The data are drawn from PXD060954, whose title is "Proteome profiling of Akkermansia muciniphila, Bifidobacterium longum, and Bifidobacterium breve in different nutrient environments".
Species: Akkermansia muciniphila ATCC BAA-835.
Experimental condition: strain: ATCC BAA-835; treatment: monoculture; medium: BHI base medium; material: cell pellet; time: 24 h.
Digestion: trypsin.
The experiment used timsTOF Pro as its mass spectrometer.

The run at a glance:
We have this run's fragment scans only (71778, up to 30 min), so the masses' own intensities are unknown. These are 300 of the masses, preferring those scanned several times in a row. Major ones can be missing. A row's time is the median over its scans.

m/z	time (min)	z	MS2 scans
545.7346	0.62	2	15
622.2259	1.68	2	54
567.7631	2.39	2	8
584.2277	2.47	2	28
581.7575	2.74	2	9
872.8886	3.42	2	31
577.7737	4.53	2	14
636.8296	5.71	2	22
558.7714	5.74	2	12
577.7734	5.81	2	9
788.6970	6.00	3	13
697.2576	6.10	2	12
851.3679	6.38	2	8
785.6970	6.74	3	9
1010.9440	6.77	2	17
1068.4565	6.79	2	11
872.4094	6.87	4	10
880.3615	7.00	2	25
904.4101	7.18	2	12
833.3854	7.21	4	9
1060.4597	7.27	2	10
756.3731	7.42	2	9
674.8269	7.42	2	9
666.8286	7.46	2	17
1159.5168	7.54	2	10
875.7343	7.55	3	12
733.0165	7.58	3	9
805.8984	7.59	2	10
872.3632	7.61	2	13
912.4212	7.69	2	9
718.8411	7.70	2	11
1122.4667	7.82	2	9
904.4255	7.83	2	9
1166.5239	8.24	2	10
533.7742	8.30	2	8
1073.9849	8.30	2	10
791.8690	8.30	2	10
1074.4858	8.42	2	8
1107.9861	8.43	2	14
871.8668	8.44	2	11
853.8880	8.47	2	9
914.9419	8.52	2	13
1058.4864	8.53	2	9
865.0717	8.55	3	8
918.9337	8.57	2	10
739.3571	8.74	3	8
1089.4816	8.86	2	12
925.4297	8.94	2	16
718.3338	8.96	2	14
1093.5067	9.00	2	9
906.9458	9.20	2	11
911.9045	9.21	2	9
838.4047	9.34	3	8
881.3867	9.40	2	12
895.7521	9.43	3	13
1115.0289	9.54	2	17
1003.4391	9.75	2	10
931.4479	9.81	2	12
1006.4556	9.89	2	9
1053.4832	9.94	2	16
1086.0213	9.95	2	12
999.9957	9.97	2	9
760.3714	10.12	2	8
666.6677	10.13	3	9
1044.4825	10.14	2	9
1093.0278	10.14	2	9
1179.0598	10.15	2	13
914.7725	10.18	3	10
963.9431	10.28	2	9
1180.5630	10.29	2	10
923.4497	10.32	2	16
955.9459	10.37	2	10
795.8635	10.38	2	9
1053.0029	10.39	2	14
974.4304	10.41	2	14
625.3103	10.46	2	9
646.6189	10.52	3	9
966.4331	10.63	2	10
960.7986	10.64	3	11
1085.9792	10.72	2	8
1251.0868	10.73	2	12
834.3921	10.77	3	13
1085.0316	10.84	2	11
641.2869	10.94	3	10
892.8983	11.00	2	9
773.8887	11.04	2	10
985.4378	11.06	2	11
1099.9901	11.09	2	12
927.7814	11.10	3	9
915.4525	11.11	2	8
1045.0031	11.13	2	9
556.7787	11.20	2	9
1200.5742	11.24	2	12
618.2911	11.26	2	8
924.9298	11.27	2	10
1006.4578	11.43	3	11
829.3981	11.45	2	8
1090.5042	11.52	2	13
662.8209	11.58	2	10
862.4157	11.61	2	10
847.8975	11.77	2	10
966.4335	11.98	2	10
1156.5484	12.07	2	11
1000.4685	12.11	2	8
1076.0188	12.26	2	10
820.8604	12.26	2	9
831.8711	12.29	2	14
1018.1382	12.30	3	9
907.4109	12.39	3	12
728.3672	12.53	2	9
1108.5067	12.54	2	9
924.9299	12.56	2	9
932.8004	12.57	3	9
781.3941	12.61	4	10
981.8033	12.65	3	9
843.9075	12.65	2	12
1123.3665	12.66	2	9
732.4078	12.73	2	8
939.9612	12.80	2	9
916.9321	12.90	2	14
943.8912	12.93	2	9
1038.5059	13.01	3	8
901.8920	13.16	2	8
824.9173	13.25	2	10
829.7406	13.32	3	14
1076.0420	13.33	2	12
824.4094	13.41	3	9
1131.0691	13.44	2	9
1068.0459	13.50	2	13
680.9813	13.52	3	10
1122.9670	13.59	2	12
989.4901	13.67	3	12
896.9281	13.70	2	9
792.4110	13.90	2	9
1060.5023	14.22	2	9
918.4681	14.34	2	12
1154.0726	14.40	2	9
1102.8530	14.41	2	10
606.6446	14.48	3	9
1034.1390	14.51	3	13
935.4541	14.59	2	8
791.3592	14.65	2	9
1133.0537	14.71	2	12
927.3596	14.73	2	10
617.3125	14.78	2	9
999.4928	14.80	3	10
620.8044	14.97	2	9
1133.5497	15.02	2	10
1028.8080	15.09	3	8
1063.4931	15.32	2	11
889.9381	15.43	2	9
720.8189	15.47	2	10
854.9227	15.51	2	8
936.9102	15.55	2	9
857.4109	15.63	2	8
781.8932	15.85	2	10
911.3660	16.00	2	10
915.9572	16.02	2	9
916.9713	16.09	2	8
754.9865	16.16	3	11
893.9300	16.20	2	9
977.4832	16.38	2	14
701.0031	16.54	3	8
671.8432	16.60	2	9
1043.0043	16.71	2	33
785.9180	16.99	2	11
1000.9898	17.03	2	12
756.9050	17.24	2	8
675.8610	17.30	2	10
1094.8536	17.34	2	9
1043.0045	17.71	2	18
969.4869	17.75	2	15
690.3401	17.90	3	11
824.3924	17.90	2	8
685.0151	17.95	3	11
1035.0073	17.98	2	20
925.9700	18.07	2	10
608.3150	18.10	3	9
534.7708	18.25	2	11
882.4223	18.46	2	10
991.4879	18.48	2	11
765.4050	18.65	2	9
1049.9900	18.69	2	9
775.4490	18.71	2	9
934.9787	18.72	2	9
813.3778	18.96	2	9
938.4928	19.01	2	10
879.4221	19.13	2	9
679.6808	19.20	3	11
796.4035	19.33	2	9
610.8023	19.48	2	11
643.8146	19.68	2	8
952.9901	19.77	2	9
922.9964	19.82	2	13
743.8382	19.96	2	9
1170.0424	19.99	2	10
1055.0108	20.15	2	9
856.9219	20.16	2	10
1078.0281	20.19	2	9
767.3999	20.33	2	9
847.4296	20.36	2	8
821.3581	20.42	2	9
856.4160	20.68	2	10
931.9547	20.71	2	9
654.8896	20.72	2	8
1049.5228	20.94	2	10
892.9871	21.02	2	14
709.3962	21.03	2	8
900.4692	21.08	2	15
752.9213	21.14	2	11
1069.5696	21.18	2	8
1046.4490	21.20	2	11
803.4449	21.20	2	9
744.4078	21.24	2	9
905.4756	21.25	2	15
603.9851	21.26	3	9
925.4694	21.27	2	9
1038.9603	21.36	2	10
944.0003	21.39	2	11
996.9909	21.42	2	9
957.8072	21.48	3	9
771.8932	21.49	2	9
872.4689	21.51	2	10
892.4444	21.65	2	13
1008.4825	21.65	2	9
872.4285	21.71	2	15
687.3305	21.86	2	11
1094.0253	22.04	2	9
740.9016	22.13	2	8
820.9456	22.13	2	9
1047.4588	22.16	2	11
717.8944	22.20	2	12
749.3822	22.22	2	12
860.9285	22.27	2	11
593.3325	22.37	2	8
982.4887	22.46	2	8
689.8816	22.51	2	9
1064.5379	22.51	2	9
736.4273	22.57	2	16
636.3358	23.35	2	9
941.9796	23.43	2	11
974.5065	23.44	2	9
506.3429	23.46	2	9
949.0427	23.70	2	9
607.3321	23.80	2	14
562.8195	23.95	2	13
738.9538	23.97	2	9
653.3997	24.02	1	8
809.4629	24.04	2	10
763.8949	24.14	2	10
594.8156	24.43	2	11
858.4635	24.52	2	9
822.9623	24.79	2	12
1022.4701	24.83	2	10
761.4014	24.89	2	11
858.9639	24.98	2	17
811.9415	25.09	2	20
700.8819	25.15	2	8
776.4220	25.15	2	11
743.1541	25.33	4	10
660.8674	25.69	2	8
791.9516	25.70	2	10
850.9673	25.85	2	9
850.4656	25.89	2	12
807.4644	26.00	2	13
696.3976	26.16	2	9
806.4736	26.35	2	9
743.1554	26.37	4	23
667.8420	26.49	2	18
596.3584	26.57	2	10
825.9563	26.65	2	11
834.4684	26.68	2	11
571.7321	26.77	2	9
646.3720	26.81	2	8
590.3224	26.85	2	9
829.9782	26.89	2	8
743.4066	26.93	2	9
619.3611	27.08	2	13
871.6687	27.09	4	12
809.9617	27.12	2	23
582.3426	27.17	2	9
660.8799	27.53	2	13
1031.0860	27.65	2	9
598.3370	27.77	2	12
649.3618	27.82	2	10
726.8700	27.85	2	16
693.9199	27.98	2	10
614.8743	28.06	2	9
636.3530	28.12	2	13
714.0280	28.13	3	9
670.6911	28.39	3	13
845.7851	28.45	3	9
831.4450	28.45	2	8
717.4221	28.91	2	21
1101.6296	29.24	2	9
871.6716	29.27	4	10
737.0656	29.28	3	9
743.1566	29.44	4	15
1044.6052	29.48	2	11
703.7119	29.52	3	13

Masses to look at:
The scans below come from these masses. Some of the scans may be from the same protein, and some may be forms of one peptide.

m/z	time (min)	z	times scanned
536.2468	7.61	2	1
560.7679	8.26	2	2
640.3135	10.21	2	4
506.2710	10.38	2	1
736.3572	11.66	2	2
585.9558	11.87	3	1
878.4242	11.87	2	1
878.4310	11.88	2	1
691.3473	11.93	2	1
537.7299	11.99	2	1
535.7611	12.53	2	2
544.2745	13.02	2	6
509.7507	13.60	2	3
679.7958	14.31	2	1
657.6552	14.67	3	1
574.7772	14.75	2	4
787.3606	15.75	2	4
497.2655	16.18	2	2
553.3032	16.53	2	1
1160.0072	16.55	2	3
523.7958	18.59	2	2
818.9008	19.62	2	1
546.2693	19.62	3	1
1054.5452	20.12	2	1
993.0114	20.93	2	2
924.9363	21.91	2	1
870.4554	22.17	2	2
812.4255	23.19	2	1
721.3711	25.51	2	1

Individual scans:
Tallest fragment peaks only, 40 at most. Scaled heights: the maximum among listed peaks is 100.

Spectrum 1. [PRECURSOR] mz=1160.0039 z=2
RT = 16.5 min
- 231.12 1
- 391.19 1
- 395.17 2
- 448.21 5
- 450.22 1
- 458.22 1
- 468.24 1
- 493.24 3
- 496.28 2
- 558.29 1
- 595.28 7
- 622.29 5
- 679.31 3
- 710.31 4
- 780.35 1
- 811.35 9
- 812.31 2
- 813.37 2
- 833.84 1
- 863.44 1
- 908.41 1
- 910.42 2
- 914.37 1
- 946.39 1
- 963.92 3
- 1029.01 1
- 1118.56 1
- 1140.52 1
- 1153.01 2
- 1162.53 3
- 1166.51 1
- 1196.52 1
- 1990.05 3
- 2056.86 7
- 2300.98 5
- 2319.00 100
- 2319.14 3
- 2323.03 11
Assignments: 391.19 y3+ +DTR, 448.21 y4+ +G, 595.28 y5+ +F, 710.31 y6+ +D, 811.35 y7+ +T, 910.42 y8+ +V, 2056.86 y18+, 493.24 b4+, 622.29 b5+ +E, 679.31 b6+ +G, 780.35 b7+ +T, 908.41 b8+ +Q, 2319.00 prec+, 458.22 internal EQVT
ID: YVMVEGTQDEEQVTDFGDTR (very high, 99%)
From: Type III restriction protein res subunit (Amuc_1522, B2ULF6)

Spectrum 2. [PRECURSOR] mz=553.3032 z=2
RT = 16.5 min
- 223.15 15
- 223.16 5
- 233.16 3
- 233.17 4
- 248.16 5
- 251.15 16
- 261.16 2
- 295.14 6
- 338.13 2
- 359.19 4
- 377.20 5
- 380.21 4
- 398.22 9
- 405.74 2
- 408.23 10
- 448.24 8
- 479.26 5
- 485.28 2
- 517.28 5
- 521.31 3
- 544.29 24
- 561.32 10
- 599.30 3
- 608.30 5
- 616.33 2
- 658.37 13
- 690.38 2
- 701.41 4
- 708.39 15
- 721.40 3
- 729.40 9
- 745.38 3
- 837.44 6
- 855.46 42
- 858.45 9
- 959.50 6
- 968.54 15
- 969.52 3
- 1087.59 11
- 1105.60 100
Assignments: 248.16 y2+ +TK, 377.20 y3+ +E, 448.24 y4+ +A, 561.32 y5+ +I, 708.39 y6+ +F, 855.46 y7+ +F, 968.54 y8+ +I, 251.15 b2+ +HI, 398.22 b3+ +F, 658.37 b5+ +FI, 729.40 b6+ +A, 858.45 b7+ +E, 959.50 b8+ +T, 359.19 y3-H2O+, 690.38 y6-H2O+, 837.44 y7-H2O+, 380.21 b3-H2O+, 223.15 a2+, 701.41 a6+, 1105.60 prec+, 261.16 internal IF, 295.14 internal FF, 408.23 internal IFF, 479.26 internal FFIA, 521.31 internal IFFI
ID: HIFFIAETK (very high, 99%)
From: Type III restriction protein res subunit (Amuc_1522, B2ULF6)

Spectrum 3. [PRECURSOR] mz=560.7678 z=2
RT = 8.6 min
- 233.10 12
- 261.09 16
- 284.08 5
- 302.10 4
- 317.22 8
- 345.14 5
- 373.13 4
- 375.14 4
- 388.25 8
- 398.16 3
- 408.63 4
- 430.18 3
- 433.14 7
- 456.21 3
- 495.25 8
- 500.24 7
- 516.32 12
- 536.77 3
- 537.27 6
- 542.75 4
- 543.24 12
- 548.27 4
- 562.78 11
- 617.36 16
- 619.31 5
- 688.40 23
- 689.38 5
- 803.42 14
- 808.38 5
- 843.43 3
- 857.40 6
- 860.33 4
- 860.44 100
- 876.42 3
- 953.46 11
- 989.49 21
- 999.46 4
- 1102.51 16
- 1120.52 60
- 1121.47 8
Assignments: 317.22 y3+ +GIK, 388.25 y4+ +A, 516.32 y5+ +Q, 617.36 y6+ +T, 688.40 y7+ +A, 803.42 y8+ +D, 860.44 y9+ +G, 989.49 y10+ +E, 495.25 y10++, 261.09 b2+ +ME, 433.14 b4+ +GD, 1120.52 prec+, 284.08 internal EGD-H2O, 302.10 internal EGD, 345.14 internal GDAT, 373.13 internal EGDA
ID: MEGDATQAGIK (very high, 99%)
From: Type III restriction protein res subunit (Amuc_1522, B2ULF6)

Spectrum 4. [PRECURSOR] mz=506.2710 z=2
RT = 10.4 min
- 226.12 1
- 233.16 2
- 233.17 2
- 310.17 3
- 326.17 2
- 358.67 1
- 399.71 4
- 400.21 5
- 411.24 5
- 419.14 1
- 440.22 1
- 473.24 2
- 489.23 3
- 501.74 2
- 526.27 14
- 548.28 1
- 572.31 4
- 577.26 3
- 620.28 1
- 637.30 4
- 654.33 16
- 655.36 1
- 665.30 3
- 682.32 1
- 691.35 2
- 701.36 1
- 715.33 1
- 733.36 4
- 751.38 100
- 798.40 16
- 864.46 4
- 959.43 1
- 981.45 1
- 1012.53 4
Assignments: 411.24 y3+ +VHR, 526.27 y4+ +D, 654.33 y5+ +Q, 751.38 y6+ +P, 864.46 y7+ +L, 637.30 y5-NH3+, 233.17 a2+
ID: FLPQDVHR (very high, 99%)
From: Type III restriction protein res subunit (Amuc_1522, B2ULF6)

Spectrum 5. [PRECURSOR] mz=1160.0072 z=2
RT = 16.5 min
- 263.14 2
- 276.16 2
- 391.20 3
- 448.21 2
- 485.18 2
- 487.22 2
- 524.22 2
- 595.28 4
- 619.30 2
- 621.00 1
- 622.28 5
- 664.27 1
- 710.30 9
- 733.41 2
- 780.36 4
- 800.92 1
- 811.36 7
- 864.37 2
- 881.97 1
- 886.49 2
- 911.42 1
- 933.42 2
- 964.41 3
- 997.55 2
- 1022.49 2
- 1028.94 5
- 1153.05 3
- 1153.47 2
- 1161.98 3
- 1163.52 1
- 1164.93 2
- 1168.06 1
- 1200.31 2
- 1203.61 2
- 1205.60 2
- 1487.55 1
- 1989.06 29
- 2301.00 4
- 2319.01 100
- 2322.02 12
Same precursor as scan 1 and at about the same time. Shared peaks include scan 1's b5+, b7+, y3+, y4+, y5+, y6+ and y7+.
Assignments: 391.20 y3+ +DTR, 448.21 y4+ +G, 595.28 y5+ +F, 710.30 y6+ +D, 811.36 y7+ +T, 1028.94 y18++, 263.14 b2+ +YV, 622.28 b5+ +MVE, 780.36 b7+ +GT, 2319.01 prec+
ID: YVMVEGTQDEEQVTDFGDTR (high, 90%)
From: Type III restriction protein res subunit (Amuc_1522, B2ULF6)

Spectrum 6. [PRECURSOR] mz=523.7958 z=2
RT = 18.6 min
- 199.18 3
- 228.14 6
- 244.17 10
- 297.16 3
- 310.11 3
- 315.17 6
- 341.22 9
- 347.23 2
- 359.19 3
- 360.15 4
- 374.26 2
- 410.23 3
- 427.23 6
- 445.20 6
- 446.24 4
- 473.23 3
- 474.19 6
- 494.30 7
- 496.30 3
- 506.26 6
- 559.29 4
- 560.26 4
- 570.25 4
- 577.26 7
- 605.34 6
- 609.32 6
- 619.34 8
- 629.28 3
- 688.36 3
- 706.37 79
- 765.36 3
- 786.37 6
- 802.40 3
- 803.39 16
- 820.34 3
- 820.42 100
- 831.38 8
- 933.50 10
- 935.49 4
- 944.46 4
Assignments: 244.17 y2+ +PK, 359.19 y3+ +D, 506.26 y4+ +F, 619.34 y5+ +I, 706.37 y6+ +S, 820.42 y7+ +N, 933.50 y8+ +I, 341.22 b3+ +LIN, 688.36 y6-H2O+, 802.40 y7-H2O+, 803.39 y7-NH3+, 199.18 a2+, 360.15 internal FDP, 473.23 internal IFDP
ID: LINSIFDPK (very high, 99%)
From: Type III restriction protein res subunit (Amuc_1522, B2ULF6)

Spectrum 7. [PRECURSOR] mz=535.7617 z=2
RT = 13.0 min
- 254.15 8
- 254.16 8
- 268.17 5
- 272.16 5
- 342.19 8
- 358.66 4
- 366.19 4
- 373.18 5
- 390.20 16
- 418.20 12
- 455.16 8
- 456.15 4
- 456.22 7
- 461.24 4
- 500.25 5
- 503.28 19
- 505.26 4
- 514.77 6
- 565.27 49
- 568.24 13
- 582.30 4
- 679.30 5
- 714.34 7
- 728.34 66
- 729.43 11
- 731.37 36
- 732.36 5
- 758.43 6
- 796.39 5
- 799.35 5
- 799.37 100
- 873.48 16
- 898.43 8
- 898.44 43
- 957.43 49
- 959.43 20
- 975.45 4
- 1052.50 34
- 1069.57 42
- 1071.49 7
Assignments: 418.20 y3+ +QDR, 565.27 y4+ +F, 728.34 y5+ +Y, 799.37 y6+ +A, 898.44 y7+ +V, 500.25 y8++ +T, 272.16 b3+ +ATV, 254.15 b3-H2O+
ID: ATVAYFQDR (high, 90%)
From: Type III restriction protein res subunit (Amuc_1522, B2ULF6)

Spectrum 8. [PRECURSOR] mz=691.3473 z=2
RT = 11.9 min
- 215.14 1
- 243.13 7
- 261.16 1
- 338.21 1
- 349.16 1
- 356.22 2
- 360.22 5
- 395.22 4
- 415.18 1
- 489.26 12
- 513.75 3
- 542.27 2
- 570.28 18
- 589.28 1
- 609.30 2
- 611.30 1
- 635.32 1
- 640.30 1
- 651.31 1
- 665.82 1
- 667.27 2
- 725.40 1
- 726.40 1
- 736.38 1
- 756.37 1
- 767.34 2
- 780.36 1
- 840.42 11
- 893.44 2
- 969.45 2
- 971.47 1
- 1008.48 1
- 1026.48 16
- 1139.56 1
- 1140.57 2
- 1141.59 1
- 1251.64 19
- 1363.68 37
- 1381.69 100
Assignments: 261.16 y2+ +NK, 360.22 y3+ +V, 489.26 y4+ +E, 725.40 y6+ +VH, 840.42 y7+ +D, 969.45 y8+ +E, 1026.48 y9+ +G, 513.75 y9++, 1139.56 y10+ +L, 570.28 y10++, 243.13 b2+ +EL, 356.22 b3+ +L, 756.37 b7+, 893.44 b8+ +H, 609.30 y5-NH3+, 1008.48 y9-H2O+, 338.21 b3-H2O+, 395.22 b4-H2O+, 215.14 a2+, 1381.69 prec+, 415.18 internal LGED, 1140.57 y10+ isotope
ID: ELLGEDVHEVNK (very high, 99%)
From: Type III restriction protein res subunit (Amuc_1522, B2ULF6)

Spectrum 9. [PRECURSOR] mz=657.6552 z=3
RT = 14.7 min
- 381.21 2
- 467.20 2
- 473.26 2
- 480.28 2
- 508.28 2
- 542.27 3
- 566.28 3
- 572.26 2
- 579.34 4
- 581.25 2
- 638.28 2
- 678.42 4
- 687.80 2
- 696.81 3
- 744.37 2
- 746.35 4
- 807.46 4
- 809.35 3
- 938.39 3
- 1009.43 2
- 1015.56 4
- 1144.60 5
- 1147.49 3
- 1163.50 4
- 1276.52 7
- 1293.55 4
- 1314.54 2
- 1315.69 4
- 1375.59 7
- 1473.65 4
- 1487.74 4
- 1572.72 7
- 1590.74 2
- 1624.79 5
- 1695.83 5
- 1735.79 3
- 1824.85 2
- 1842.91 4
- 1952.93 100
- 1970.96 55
Assignments: 381.21 y3+ +YAK, 480.28 y4+ +V, 579.34 y5+ +V, 678.42 y6+ +V, 807.46 y7+ +E, 1015.56 y9+ +AH, 508.28 y9++, 1144.60 y10+ +E, 1487.74 y13+ +DLD, 744.37 y13++, 1624.79 y14+ +H, 1695.83 y15+ +A, 1842.91 y16+ +F, 1293.55 b11+, 696.81 b12++ +V, 746.35 b13++ +V, 1590.74 b14+ +V, 1824.85 b16+ +YA, 467.20 b4-NH3+, 581.25 b5-H2O+, 809.35 b7-H2O+, 938.39 b8-H2O+, 1009.43 b9-H2O+, 1147.49 b10-NH3+, 1276.52 b11-NH3+, 638.28 b11-H2O++, 1375.59 b12-NH3+, 687.80 b12-H2O++, 1473.65 b13-H2O+, 1572.72 b14-H2O+, 1735.79 b15-H2O+, 1970.96 prec+
ID: QFAHDLDEAHEVVVYAK (very high, 99%)
From: Type III restriction protein res subunit (Amuc_1522, B2ULF6)

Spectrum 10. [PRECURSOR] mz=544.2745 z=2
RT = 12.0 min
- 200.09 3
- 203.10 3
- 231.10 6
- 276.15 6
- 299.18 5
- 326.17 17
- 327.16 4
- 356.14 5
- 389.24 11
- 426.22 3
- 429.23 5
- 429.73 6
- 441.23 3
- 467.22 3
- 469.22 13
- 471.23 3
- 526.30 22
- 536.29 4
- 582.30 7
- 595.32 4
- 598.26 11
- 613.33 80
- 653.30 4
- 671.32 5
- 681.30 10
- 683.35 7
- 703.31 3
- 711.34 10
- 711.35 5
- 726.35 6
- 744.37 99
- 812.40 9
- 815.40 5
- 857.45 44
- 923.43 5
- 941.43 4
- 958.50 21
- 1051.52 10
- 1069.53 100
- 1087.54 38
Assignments: 276.15 y2+ +EK, 389.24 y3+ +L, 526.30 y4+ +H, 613.33 y5+ +S, 744.37 y6+ +M, 857.45 y7+ +I, 429.23 y7++, 958.50 y8+ +T, 231.10 b2+ +ET, 812.40 b7+, 941.43 b8+ +E, 471.23 b8++, 595.32 y5-H2O+, 726.35 y6-H2O+, 326.17 b3-H2O+, 681.30 b6-H2O+, 923.43 b8-H2O+, 203.10 a2+, 1087.54 prec+, 356.14 internal MSH, 467.22 internal SHLE, 469.22 internal IMSH, 429.73 y7++ isotope
ID: ETIMSHLEK (very high, 99%)
From: Type III restriction protein res subunit (Amuc_1522, B2ULF6)

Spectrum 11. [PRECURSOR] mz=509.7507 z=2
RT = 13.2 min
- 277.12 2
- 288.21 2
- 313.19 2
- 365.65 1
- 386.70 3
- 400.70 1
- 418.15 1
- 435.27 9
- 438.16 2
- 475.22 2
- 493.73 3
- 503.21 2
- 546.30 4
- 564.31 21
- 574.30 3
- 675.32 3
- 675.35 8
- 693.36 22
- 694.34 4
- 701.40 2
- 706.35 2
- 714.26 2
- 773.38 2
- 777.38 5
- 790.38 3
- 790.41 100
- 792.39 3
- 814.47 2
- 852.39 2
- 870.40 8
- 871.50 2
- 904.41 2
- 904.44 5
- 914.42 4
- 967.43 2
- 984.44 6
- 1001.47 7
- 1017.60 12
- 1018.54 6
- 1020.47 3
Assignments: 288.21 y2+ +IR, 435.27 y3+ +F, 564.31 y4+ +E, 693.36 y5+ +E, 790.41 y6+ +P, 904.44 y7+ +N, 546.30 y4-H2O+, 675.35 y5-H2O+, 773.38 y6-NH3+, 386.70 y6-H2O++, 438.16 b4-NH3+, 714.26 b6-NH3+, 277.12 internal EF, 503.21 internal PEEF
ID: NNPEEFIR (very high, 99%)
From: Type III restriction protein res subunit (Amuc_1522, B2ULF6)

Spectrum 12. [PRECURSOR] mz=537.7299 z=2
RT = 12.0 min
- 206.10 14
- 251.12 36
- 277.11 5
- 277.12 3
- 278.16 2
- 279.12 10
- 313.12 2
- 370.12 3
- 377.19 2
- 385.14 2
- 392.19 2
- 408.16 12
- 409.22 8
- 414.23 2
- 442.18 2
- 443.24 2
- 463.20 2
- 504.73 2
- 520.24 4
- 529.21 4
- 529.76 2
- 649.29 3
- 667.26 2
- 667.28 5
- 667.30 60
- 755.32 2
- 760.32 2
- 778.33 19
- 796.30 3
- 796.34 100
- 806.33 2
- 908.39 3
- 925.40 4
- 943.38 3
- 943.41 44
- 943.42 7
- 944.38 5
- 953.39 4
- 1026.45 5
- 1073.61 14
Assignments: 409.22 y3+ +YAR, 667.30 y5+ +EE, 796.34 y6+ +E, 943.42 y7+ +F, 279.12 b2+ +MF, 408.16 b3+ +E, 392.19 y3-NH3+, 520.24 y4-H2O+, 649.29 y5-H2O+, 778.33 y6-H2O+, 925.40 y7-H2O+, 463.20 y7-H2O++, 251.12 a2+, 529.21 prec-NH3++
ID: MFEEEYAR (very high, 99%)
From: Type III restriction protein res subunit (Amuc_1522, B2ULF6)

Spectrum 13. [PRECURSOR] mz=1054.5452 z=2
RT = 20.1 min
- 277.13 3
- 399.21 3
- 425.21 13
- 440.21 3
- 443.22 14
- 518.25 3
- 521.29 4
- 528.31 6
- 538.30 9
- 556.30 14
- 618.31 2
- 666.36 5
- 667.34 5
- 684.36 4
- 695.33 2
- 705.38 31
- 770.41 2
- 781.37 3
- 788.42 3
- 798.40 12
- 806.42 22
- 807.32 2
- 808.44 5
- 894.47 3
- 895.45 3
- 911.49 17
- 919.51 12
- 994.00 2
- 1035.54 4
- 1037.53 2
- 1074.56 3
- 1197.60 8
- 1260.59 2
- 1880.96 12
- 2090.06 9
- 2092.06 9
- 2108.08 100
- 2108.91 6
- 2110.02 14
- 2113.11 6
Assignments: 521.29 y5+, 705.38 y7+ +PS, 806.42 y8+ +T, 919.51 y9+ +I, 1197.60 y11+ +YD, 1880.96 y17+, 443.22 b4+, 556.30 b5+ +I, 684.36 b6+ +Q, 798.40 b7+ +N, 911.49 b8+ +L, 1074.56 b9+ +Y, 788.42 y8-H2O+, 425.21 b4-H2O+, 538.30 b5-H2O+, 666.36 b6-H2O+, 667.34 b6-NH3+, 894.47 b8-NH3+, 528.31 a5+, 770.41 a7+, 2108.08 prec+
ID: NINTIQNLYDITPSSSLSK (very high, 99%)
From: Type III restriction protein res subunit (Amuc_1522, B2ULF6)

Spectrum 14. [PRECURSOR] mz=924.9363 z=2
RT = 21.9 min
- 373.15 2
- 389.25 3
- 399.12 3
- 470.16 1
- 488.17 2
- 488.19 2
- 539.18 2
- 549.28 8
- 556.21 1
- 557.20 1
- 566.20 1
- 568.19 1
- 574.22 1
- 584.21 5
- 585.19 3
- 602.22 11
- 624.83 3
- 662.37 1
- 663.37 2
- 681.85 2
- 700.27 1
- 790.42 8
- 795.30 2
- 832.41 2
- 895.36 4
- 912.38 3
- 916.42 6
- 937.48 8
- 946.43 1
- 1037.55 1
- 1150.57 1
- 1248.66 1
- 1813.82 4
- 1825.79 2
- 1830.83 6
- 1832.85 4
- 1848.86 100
Assignments: 389.25 y3+ +TLR, 549.28 y4+ +C[Carbamidomethyl], 662.37 y5+ +I, 790.42 y6+ +Q, 937.48 y7+ +F, 373.15 b3+ +EGW, 488.17 b4+ +D, 602.22 b5+ +N, 912.38 b8+ +PNV, 470.16 b4-H2O+, 584.21 b5-H2O+, 585.19 b5-NH3+, 795.30 b7-H2O+, 895.36 b8-NH3+, 574.22 a5+, 916.42 prec-NH3++, 1848.86 prec+
ID: EGWDNPNVFQIC[Carbamidomethyl]TLR (very high, 99%)
From: Type III restriction protein res subunit (Amuc_1522, B2ULF6)

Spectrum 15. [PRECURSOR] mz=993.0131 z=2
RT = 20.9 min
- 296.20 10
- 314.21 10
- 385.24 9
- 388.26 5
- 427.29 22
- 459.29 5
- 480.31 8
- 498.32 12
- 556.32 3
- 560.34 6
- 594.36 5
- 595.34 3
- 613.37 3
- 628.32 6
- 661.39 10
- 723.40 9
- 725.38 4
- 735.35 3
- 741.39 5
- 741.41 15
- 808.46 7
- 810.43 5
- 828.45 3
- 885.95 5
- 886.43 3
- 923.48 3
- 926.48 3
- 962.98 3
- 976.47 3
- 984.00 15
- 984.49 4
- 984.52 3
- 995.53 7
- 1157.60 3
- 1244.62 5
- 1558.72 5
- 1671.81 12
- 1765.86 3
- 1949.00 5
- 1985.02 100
Assignments: 388.26 y3+ +LQK, 459.29 y4+ +A, 560.34 y5+ +T, 661.39 y6+ +T, 808.46 y7+ +F, 923.48 y8+ +D, 1157.60 y10+ +YA, 1244.62 y11+ +S, 1558.72 y14+ +ANE, 1671.81 y15+ +I, 885.95 y16++ +V, 314.21 b3+ +LTV, 427.29 b4+ +I, 498.32 b5+ +A, 741.41 b7+ +NE, 828.45 b8+ +S, 735.35 y13-H2O++, 296.20 b3-H2O+, 480.31 b5-H2O+, 594.36 b6-H2O+, 595.34 b6-NH3+, 723.40 b7-H2O+, 810.43 b8-H2O+, 984.00 prec-H2O++, 984.49 prec-NH3++, 1985.02 prec+, 385.24 internal TVIA
ID: LTVIANESYADFTTALQK (very high, 99%)
From: Type III restriction protein res subunit (Amuc_1522, B2ULF6)

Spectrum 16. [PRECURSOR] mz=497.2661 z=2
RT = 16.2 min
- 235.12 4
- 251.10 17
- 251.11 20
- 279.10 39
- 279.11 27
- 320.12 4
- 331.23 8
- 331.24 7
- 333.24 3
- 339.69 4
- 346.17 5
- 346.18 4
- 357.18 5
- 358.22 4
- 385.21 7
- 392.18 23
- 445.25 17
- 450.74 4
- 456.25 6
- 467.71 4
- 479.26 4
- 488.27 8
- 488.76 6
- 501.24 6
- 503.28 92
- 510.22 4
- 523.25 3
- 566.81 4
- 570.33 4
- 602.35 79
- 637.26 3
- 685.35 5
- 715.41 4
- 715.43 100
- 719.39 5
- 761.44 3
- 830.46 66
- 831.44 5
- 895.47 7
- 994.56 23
Assignments: 331.23 y3+ +IAK, 503.28 y5+ +GD, 602.35 y6+ +V, 715.43 y7+ +L, 358.22 y7++, 830.46 y8+ +D, 279.10 b2+ +YD, 392.18 b3+ +L, 251.10 a2+, 488.27 prec-H2O++, 488.76 prec-NH3++, 357.18 internal GDIA, 385.21 internal DLVG
ID: YDLVGDIAK (very high, 99%)
From: Type III restriction protein res subunit (Amuc_1522, B2ULF6)

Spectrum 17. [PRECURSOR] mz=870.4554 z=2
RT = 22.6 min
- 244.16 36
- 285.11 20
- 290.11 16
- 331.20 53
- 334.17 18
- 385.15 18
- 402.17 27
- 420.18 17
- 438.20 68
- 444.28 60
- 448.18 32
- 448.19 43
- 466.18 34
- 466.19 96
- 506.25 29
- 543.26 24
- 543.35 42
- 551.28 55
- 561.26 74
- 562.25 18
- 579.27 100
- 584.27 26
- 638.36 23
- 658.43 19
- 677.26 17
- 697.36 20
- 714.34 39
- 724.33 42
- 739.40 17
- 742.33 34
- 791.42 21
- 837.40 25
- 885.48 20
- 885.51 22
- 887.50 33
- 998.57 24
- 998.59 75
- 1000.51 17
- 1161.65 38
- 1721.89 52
Assignments: 244.16 y2+ +PK, 331.20 y3+ +S, 444.28 y4+ +L, 543.35 y5+ +V, 885.51 y8+ +DNI, 998.59 y9+ +L, 1161.65 y10+ +Y, 791.42 y14++, 466.19 b5+, 579.27 b6+ +L, 742.33 b7+ +Y, 739.40 y13-NH3++, 448.19 b5-H2O+, 561.26 b6-H2O+, 724.33 b7-H2O+, 837.40 b8-H2O+, 551.28 a6+, 714.34 a7+, 334.17 internal GYL
ID: GTSGYLYLDNIVLSPK (high, 90%)
From: Type III restriction protein res subunit (Amuc_1522, B2ULF6)

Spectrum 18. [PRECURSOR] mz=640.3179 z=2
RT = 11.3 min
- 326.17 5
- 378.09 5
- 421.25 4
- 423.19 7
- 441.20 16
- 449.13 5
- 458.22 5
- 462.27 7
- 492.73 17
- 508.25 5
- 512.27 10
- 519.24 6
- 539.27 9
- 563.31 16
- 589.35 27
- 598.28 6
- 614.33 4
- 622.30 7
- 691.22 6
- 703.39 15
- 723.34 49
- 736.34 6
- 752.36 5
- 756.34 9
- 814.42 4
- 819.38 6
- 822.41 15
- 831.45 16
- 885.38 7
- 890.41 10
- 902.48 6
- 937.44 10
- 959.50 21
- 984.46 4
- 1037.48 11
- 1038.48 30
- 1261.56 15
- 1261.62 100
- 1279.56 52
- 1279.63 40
Assignments: 462.27 y4+, 563.31 y5+ +T, 723.34 y6+ +C[Carbamidomethyl], 822.41 y7+ +V, 937.44 y8+ +D, 1038.48 y9+ +T, 458.22 b4+, 326.17 b3-NH3+, 441.20 b4-NH3+, 1279.63 prec+
ID: QLTDVC[Carbamidomethyl]TSTVR (very high, 99%)
From: Type III restriction protein res subunit (Amuc_1522, B2ULF6)
Probably mixed in: C[Carbamidomethyl]C[Carbamidomethyl]GAQNPAFVR, charge 2, m/z 640.29; its peaks: 378.09 b3+, 421.25 y3+, 449.13 b4+, 589.35 y5+, 691.22 b6+, 703.39 y6+, 831.45 y7+, 902.48 y8+, 959.50 y9+

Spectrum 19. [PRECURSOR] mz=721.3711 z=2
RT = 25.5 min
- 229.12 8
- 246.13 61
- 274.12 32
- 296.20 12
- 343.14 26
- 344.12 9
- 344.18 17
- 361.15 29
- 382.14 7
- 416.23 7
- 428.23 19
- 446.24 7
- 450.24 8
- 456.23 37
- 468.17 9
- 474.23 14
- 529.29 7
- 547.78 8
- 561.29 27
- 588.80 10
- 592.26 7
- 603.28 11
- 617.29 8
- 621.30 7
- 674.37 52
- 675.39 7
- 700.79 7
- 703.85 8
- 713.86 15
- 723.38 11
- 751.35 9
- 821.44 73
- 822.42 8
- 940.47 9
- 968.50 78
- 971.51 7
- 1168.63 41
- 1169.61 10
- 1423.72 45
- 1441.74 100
Assignments: 561.29 y5+, 674.37 y6+ +I, 821.44 y7+ +F, 968.50 y8+ +F, 1168.63 y10+ +SL, 274.12 b2+ +C[Carbamidomethyl]L, 361.15 b3+ +S, 474.23 b4+ +L, 621.30 b5+ +F, 343.14 b3-H2O+, 456.23 b4-H2O+, 246.13 a2+, 446.24 a4+, 1441.74 prec+
ID: C[Carbamidomethyl]LSLFFIDEVAK (very high, 99%)
From: Type III restriction protein res subunit (Amuc_1522, B2ULF6)

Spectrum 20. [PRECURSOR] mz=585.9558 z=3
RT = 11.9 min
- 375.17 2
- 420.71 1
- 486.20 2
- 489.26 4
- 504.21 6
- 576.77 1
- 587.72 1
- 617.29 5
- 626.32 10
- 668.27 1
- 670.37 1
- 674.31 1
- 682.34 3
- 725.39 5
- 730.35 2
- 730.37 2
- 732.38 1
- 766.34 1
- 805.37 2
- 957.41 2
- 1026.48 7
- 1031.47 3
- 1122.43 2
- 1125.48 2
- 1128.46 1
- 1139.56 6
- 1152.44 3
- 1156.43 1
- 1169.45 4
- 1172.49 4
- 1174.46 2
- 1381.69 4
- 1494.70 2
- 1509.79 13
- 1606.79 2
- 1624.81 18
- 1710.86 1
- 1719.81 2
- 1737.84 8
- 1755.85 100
Compared with scan 8, this peptide measures about 374.17 Da heavier. Shared peaks include that scan's y4+, y6+, y9+ and y10+. Moved by the same mass: that scan's b2+ to 617.29 (b5+ here), b3+ to 730.37 (b6+ here).
Assignments: 489.26 y4+, 626.32 y5+ +H, 725.39 y6+ +V, 420.71 y7++ +D, 1026.48 y9+ +GE, 1139.56 y10+ +L, 1381.69 y12+ +EL, 1509.79 y13+ +K, 1624.81 y14+ +D, 375.17 b3+ +MDK, 504.21 b4+ +E, 617.29 b5+ +L, 730.37 b6+ +L, 1031.47 b9+ +GED, 805.37 b14++, 682.34 y12-H2O++, 1606.79 y14-H2O+, 486.20 b4-H2O+, 1755.85 prec+
ID: MDKELLGEDVHEVNK (very high, 99%)
From: Type III restriction protein res subunit (Amuc_1522, B2ULF6)

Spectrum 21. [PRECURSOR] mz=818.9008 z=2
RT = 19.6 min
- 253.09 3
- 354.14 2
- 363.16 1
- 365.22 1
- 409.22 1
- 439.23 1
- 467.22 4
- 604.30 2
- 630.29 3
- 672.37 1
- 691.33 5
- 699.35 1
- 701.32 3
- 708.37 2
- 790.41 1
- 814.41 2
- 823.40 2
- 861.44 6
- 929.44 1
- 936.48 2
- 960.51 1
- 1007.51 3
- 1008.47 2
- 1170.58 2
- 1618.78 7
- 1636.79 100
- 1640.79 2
Assignments: 409.22 y3+ +AYR, 708.37 y6+ +ALD, 823.40 y7+ +D, 936.48 y8+ +L, 1007.51 y9+ +A, 1170.58 y10+ +Y, 253.09 b2+ +HD, 354.14 b3+ +T, 467.22 b4+ +I, 630.29 b5+ +Y, 701.32 b6+ +A, 814.41 b7+ +L, 929.44 b8+ +D, 691.33 y6-NH3+, 439.23 a4+, 1636.79 prec+
ID: HDTIYALDALDAYR (very high, 99%)
From: Type III restriction protein res subunit (Amuc_1522, B2ULF6)
Probably mixed in: AYQTDGGTTITPALTVAVSQDVSR, charge 3, m/z 817.75; its peaks: 604.30 y5+, 790.41 y7+, 861.44 y8+, 960.51 y9+

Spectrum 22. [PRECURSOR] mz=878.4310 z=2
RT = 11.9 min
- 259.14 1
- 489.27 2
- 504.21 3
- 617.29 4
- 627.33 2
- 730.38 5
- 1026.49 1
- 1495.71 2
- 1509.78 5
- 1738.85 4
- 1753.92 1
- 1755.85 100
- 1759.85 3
Same neutral mass as scan 20, at another charge and at about the same time. Recurring here: scan 20's b4+, b5+, b6+, y4+, y9+ and y13+.
Assignments: 489.27 y4+, 1026.49 y9+, 1509.78 y13+, 504.21 b4+, 617.29 b5+ +L, 730.38 b6+ +L, 1495.71 b13+, 1755.85 prec+
ID: MDKELLGEDVHEVNK (high, 90%)
From: Type III restriction protein res subunit (Amuc_1522, B2ULF6)

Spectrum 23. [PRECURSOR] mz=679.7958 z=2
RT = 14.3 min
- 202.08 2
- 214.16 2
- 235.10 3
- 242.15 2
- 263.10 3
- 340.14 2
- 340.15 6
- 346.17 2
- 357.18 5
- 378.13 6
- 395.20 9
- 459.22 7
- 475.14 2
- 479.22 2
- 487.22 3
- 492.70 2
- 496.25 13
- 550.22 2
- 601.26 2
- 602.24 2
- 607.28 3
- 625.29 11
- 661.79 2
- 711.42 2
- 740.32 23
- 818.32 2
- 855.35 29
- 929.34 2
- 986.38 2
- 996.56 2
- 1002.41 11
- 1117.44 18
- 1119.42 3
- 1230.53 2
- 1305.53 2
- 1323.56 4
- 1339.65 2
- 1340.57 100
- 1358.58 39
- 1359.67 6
Assignments: 395.20 y3+ +GYR, 496.25 y4+ +T, 625.29 y5+ +E, 740.32 y6+ +D, 855.35 y7+ +D, 1002.41 y8+ +F, 1117.44 y9+ +D, 1230.53 y10+ +L, 242.15 b2+ +QL, 357.18 b3+ +D, 479.22 y4-NH3+, 607.28 y5-H2O+, 492.70 y8-H2O++, 550.22 y9-H2O++, 340.15 b3-NH3+, 487.22 b4-NH3+, 601.26 b5-H2O+, 602.24 b5-NH3+, 214.16 a2+, 1358.58 prec+, 263.10 internal DF, 378.13 internal DFD
ID: QLDFDDETGYR (very high, 99%)
From: Type III restriction protein res subunit (Amuc_1522, B2ULF6)

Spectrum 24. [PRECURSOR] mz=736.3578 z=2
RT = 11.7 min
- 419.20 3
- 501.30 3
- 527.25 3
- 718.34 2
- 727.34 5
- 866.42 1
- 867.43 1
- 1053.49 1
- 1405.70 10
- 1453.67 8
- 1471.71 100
Assignments: 866.42 y7+
ID: IIYSERDEFGSR (low, 60%) or another sequence or form (low, 40%)
From: Type III restriction protein res subunit (Amuc_1522, B2ULF6), if the peptide is right

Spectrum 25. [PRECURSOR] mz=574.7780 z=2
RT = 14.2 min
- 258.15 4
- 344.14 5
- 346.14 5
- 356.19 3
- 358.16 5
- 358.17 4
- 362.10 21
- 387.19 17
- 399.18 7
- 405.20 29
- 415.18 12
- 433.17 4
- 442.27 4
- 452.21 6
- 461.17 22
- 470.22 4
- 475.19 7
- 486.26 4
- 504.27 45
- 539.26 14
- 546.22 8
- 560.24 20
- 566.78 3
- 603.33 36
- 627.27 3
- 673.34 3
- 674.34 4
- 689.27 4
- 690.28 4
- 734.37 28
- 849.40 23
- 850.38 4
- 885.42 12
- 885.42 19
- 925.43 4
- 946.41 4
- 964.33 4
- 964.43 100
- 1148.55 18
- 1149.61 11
Assignments: 405.20 y3+ +EEK, 504.27 y4+ +V, 603.33 y5+ +V, 734.37 y6+ +M, 849.40 y7+ +D, 964.43 y8+ +D, 539.26 y9++ +L, 415.18 b4+, 546.22 b5+ +M, 258.15 y2-H2O+, 387.19 y3-H2O+, 486.26 y4-H2O+, 946.41 y8-H2O+, 627.27 b6-H2O+, 1148.55 prec+, 344.14 internal LDD, 346.14 internal DMV, 461.17 internal DDMV, 475.19 internal LDDM
ID: ALDDMVVEEK (very high, 99%)
From: Type III restriction protein res subunit (Amuc_1522, B2ULF6)

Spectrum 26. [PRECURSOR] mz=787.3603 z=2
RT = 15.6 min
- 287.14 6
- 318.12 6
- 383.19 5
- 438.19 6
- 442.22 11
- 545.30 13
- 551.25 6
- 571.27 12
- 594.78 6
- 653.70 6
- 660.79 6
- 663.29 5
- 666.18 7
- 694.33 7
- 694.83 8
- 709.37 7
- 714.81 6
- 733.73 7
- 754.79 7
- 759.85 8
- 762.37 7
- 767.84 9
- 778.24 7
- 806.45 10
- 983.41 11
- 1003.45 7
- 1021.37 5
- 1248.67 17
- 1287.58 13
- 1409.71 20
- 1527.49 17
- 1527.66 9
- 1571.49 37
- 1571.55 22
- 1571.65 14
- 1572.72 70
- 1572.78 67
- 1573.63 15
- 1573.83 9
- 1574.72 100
Assignments: 1003.45 y8+, 694.33 y12++, 571.27 b6+, 694.83 y12++ isotope
ID: GEVIGDPDELDMQR (low, 50%) or another sequence or form (low, 50%)
From: Type III restriction protein res subunit (Amuc_1522, B2ULF6), if the peptide is right

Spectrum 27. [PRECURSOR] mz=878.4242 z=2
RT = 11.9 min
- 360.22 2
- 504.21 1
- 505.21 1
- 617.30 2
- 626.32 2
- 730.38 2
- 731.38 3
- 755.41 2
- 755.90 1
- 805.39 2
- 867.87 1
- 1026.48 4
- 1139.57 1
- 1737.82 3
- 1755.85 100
Same neutral mass as scan 20, at another charge and at about the same time. The peaks in common include that scan's b4+, b5+, b6+, b14++, y5+, y9+ and y10+.
Assignments: 360.22 y3+ +VNK, 626.32 y5+ +HE, 1026.48 y9+, 1139.57 y10+ +L, 755.41 y13++ +KEL, 504.21 b4+, 617.30 b5+ +L, 730.38 b6+ +L, 805.39 b14++, 1755.85 prec+
ID: MDKELLGEDVHEVNK (high, 90%)
From: Type III restriction protein res subunit (Amuc_1522, B2ULF6)

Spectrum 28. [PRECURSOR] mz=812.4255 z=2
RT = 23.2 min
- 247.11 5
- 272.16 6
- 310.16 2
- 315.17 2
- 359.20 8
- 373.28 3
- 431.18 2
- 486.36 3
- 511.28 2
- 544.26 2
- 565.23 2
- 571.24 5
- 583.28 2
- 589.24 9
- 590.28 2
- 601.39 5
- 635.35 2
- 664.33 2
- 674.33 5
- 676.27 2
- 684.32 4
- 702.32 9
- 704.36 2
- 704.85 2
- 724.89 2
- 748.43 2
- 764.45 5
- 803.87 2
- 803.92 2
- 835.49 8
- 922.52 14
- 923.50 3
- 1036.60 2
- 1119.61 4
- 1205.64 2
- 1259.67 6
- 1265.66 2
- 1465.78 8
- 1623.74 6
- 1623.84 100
Assignments: 373.28 y3+ +ILK, 601.39 y5+ +DL, 764.45 y6+ +Y, 835.49 y7+ +A, 922.52 y8+ +S, 1265.66 y11+ +DDI, 1465.78 y13+ +LS, 272.16 b3+ +TGL, 589.24 b6+ +SDD, 702.32 b7+ +I, 571.24 b6-H2O+, 684.32 b7-H2O+, 674.33 a7+, 803.92 prec-NH3++, 1623.84 prec+, 431.18 internal LSDD
ID: TGLSDDISAYDLILK (very high, 99%)
From: Type III restriction protein res subunit (Amuc_1522, B2ULF6)

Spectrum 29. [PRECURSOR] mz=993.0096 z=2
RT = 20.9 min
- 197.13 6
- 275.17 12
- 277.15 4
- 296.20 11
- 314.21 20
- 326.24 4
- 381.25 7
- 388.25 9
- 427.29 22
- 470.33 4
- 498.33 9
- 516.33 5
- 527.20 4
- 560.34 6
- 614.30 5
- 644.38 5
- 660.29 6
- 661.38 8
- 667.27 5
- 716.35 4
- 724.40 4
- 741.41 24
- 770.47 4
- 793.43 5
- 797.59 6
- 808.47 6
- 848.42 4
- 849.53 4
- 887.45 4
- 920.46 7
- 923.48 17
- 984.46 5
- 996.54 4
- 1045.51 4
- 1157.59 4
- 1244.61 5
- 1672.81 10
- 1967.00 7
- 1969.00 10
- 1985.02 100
Same precursor as scan 15 and at about the same time. Shared peaks include scan 15's b7+, y3+, y5+, y6+, y7+, y8+, y10+ and y11+.
Assignments: 275.17 y2+ +QK, 388.25 y3+ +L, 560.34 y5+ +TA, 661.38 y6+ +T, 808.47 y7+ +F, 923.48 y8+ +D, 1157.59 y10+ +YA, 1244.61 y11+ +S, 314.21 b3+ +LTV, 427.29 b4+ +I, 498.33 b5+ +A, 741.41 b7+ +NE, 614.30 y11-NH3++, 197.13 b2-H2O+, 296.20 b3-H2O+, 1045.51 b10-NH3+, 470.33 a5+, 1985.02 prec+
ID: LTVIANESYADFTTALQK (very high, 99%)
From: Type III restriction protein res subunit (Amuc_1522, B2ULF6)

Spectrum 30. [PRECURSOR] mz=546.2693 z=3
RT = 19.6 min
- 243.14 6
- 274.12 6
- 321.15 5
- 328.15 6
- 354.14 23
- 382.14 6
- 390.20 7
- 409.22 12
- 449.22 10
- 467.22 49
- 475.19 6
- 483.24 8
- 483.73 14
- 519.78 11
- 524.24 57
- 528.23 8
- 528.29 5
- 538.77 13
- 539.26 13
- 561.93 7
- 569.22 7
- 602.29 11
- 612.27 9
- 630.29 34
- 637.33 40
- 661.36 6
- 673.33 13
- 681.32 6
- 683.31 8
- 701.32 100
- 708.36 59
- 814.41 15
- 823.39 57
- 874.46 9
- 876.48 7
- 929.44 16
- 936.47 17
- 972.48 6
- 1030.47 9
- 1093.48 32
Same neutral mass as scan 21, in a different charge state and at about the same time. Shared peaks include that scan's b5+, b6+, b7+, b8+, y3+, y6+, y7+ and y8+.
Assignments: 409.22 y3+ +AYR, 524.24 y4+ +D, 637.33 y5+ +L, 708.36 y6+ +A, 823.39 y7+ +D, 936.47 y8+ +L, 354.14 b3+ +HDT, 467.22 b4+ +I, 630.29 b5+ +Y, 701.32 b6+ +A, 814.41 b7+ +L, 929.44 b8+ +D, 321.15 y2-NH3+, 449.22 b4-H2O+, 612.27 b5-H2O+, 683.31 b6-H2O+, 602.29 a5+, 673.33 a6+
ID: HDTIYALDALDAYR (very high, 99%)
From: Type III restriction protein res subunit (Amuc_1522, B2ULF6)

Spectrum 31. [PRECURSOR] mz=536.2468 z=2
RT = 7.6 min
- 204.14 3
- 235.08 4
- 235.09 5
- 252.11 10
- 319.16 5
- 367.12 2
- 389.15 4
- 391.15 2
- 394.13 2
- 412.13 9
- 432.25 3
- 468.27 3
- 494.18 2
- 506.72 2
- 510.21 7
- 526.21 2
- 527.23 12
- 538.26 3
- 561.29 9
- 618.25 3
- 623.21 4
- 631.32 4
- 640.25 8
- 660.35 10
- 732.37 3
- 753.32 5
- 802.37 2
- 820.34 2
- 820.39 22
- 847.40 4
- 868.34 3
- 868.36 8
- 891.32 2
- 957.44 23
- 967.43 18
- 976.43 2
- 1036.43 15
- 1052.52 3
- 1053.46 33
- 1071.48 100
Assignments: 204.14 y2+ +GK, 319.16 y3+ +D, 432.25 y4+ +L, 561.29 y5+ +E, 660.35 y6+ +V, 820.39 y7+ +C[Carbamidomethyl], 957.44 y8+ +H, 252.11 b2+ +NH, 412.13 b3+ +C[Carbamidomethyl], 640.25 b5+ +VE, 753.32 b6+ +L, 868.36 b7+ +D, 802.37 y7-H2O+, 235.08 b2-NH3+, 394.13 b3-H2O+, 494.18 b4-NH3+, 623.21 b5-NH3+, 1071.48 prec+, 389.15 internal C[Carbamidomethyl]VE, 526.21 internal HC[Carbamidomethyl]VE
ID: NHC[Carbamidomethyl]VELDGK (very high, 99%)
From: Type III restriction protein res subunit (Amuc_1522, B2ULF6)

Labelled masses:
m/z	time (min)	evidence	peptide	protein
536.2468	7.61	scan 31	NHC[Carbamidomethyl]VELDGK	Type III restriction protein res subunit (B2ULF6)
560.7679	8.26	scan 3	MEGDATQAGIK	Type III restriction protein res subunit (B2ULF6)
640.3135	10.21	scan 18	QLTDVC[Carbamidomethyl]TSTVR	Type III restriction protein res subunit (B2ULF6)
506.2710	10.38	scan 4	FLPQDVHR	Type III restriction protein res subunit (B2ULF6)
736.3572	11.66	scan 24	IIYSERDEFGSR (uncertain)	Type III restriction protein res subunit (B2ULF6), if the peptide is right
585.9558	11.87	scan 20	MDKELLGEDVHEVNK	Type III restriction protein res subunit (B2ULF6)
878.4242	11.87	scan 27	MDKELLGEDVHEVNK	Type III restriction protein res subunit (B2ULF6)
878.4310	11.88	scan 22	MDKELLGEDVHEVNK	Type III restriction protein res subunit (B2ULF6)
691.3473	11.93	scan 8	ELLGEDVHEVNK	Type III restriction protein res subunit (B2ULF6)
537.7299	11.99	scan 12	MFEEEYAR	Type III restriction protein res subunit (B2ULF6)
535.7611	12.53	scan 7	ATVAYFQDR	Type III restriction protein res subunit (B2ULF6)
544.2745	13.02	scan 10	ETIMSHLEK	Type III restriction protein res subunit (B2ULF6)
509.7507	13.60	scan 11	NNPEEFIR	Type III restriction protein res subunit (B2ULF6)
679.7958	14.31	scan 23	QLDFDDETGYR	Type III restriction protein res subunit (B2ULF6)
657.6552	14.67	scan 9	QFAHDLDEAHEVVVYAK	Type III restriction protein res subunit (B2ULF6)
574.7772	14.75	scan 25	ALDDMVVEEK	Type III restriction protein res subunit (B2ULF6)
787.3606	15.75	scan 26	GEVIGDPDELDMQR (uncertain)	Type III restriction protein res subunit (B2ULF6), if the peptide is right
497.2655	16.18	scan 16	YDLVGDIAK	Type III restriction protein res subunit (B2ULF6)
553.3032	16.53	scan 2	HIFFIAETK	Type III restriction protein res subunit (B2ULF6)
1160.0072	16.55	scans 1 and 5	YVMVEGTQDEEQVTDFGDTR	Type III restriction protein res subunit (B2ULF6)
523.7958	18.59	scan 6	LINSIFDPK	Type III restriction protein res subunit (B2ULF6)
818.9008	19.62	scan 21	HDTIYALDALDAYR	Type III restriction protein res subunit (B2ULF6)
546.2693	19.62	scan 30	HDTIYALDALDAYR	Type III restriction protein res subunit (B2ULF6)
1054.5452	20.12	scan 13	NINTIQNLYDITPSSSLSK	Type III restriction protein res subunit (B2ULF6)
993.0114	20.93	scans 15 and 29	LTVIANESYADFTTALQK	Type III restriction protein res subunit (B2ULF6)
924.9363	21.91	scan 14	EGWDNPNVFQIC[Carbamidomethyl]TLR	Type III restriction protein res subunit (B2ULF6)
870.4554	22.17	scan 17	GTSGYLYLDNIVLSPK	Type III restriction protein res subunit (B2ULF6)
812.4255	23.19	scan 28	TGLSDDISAYDLILK	Type III restriction protein res subunit (B2ULF6)
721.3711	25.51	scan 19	C[Carbamidomethyl]LSLFFIDEVAK	Type III restriction protein res subunit (B2ULF6)

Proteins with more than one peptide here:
- Scans 1, 2, 3, 4, 5, 6, 7, 8, 9, 10, 11, 12, 13, 14, 15, 16, 17, 18, 19, 20, 21, 22, 23, 25, 27, 28, 29, 30 and 31: 24 peptides of Type III restriction protein res subunit (Amuc_1522, B2ULF6). These scans cover residues 44-63, 68-86, 234-244, 262-275, 294-309, 392-400, 411-422, 440-447, 467-474, 495-509, 532-546, 573-605, 618-626, 691-709, 767-786, 791-810, 836-843, 906-922 and 951-959 of its 1008 residues. Scans 24 and 26 may belong here too.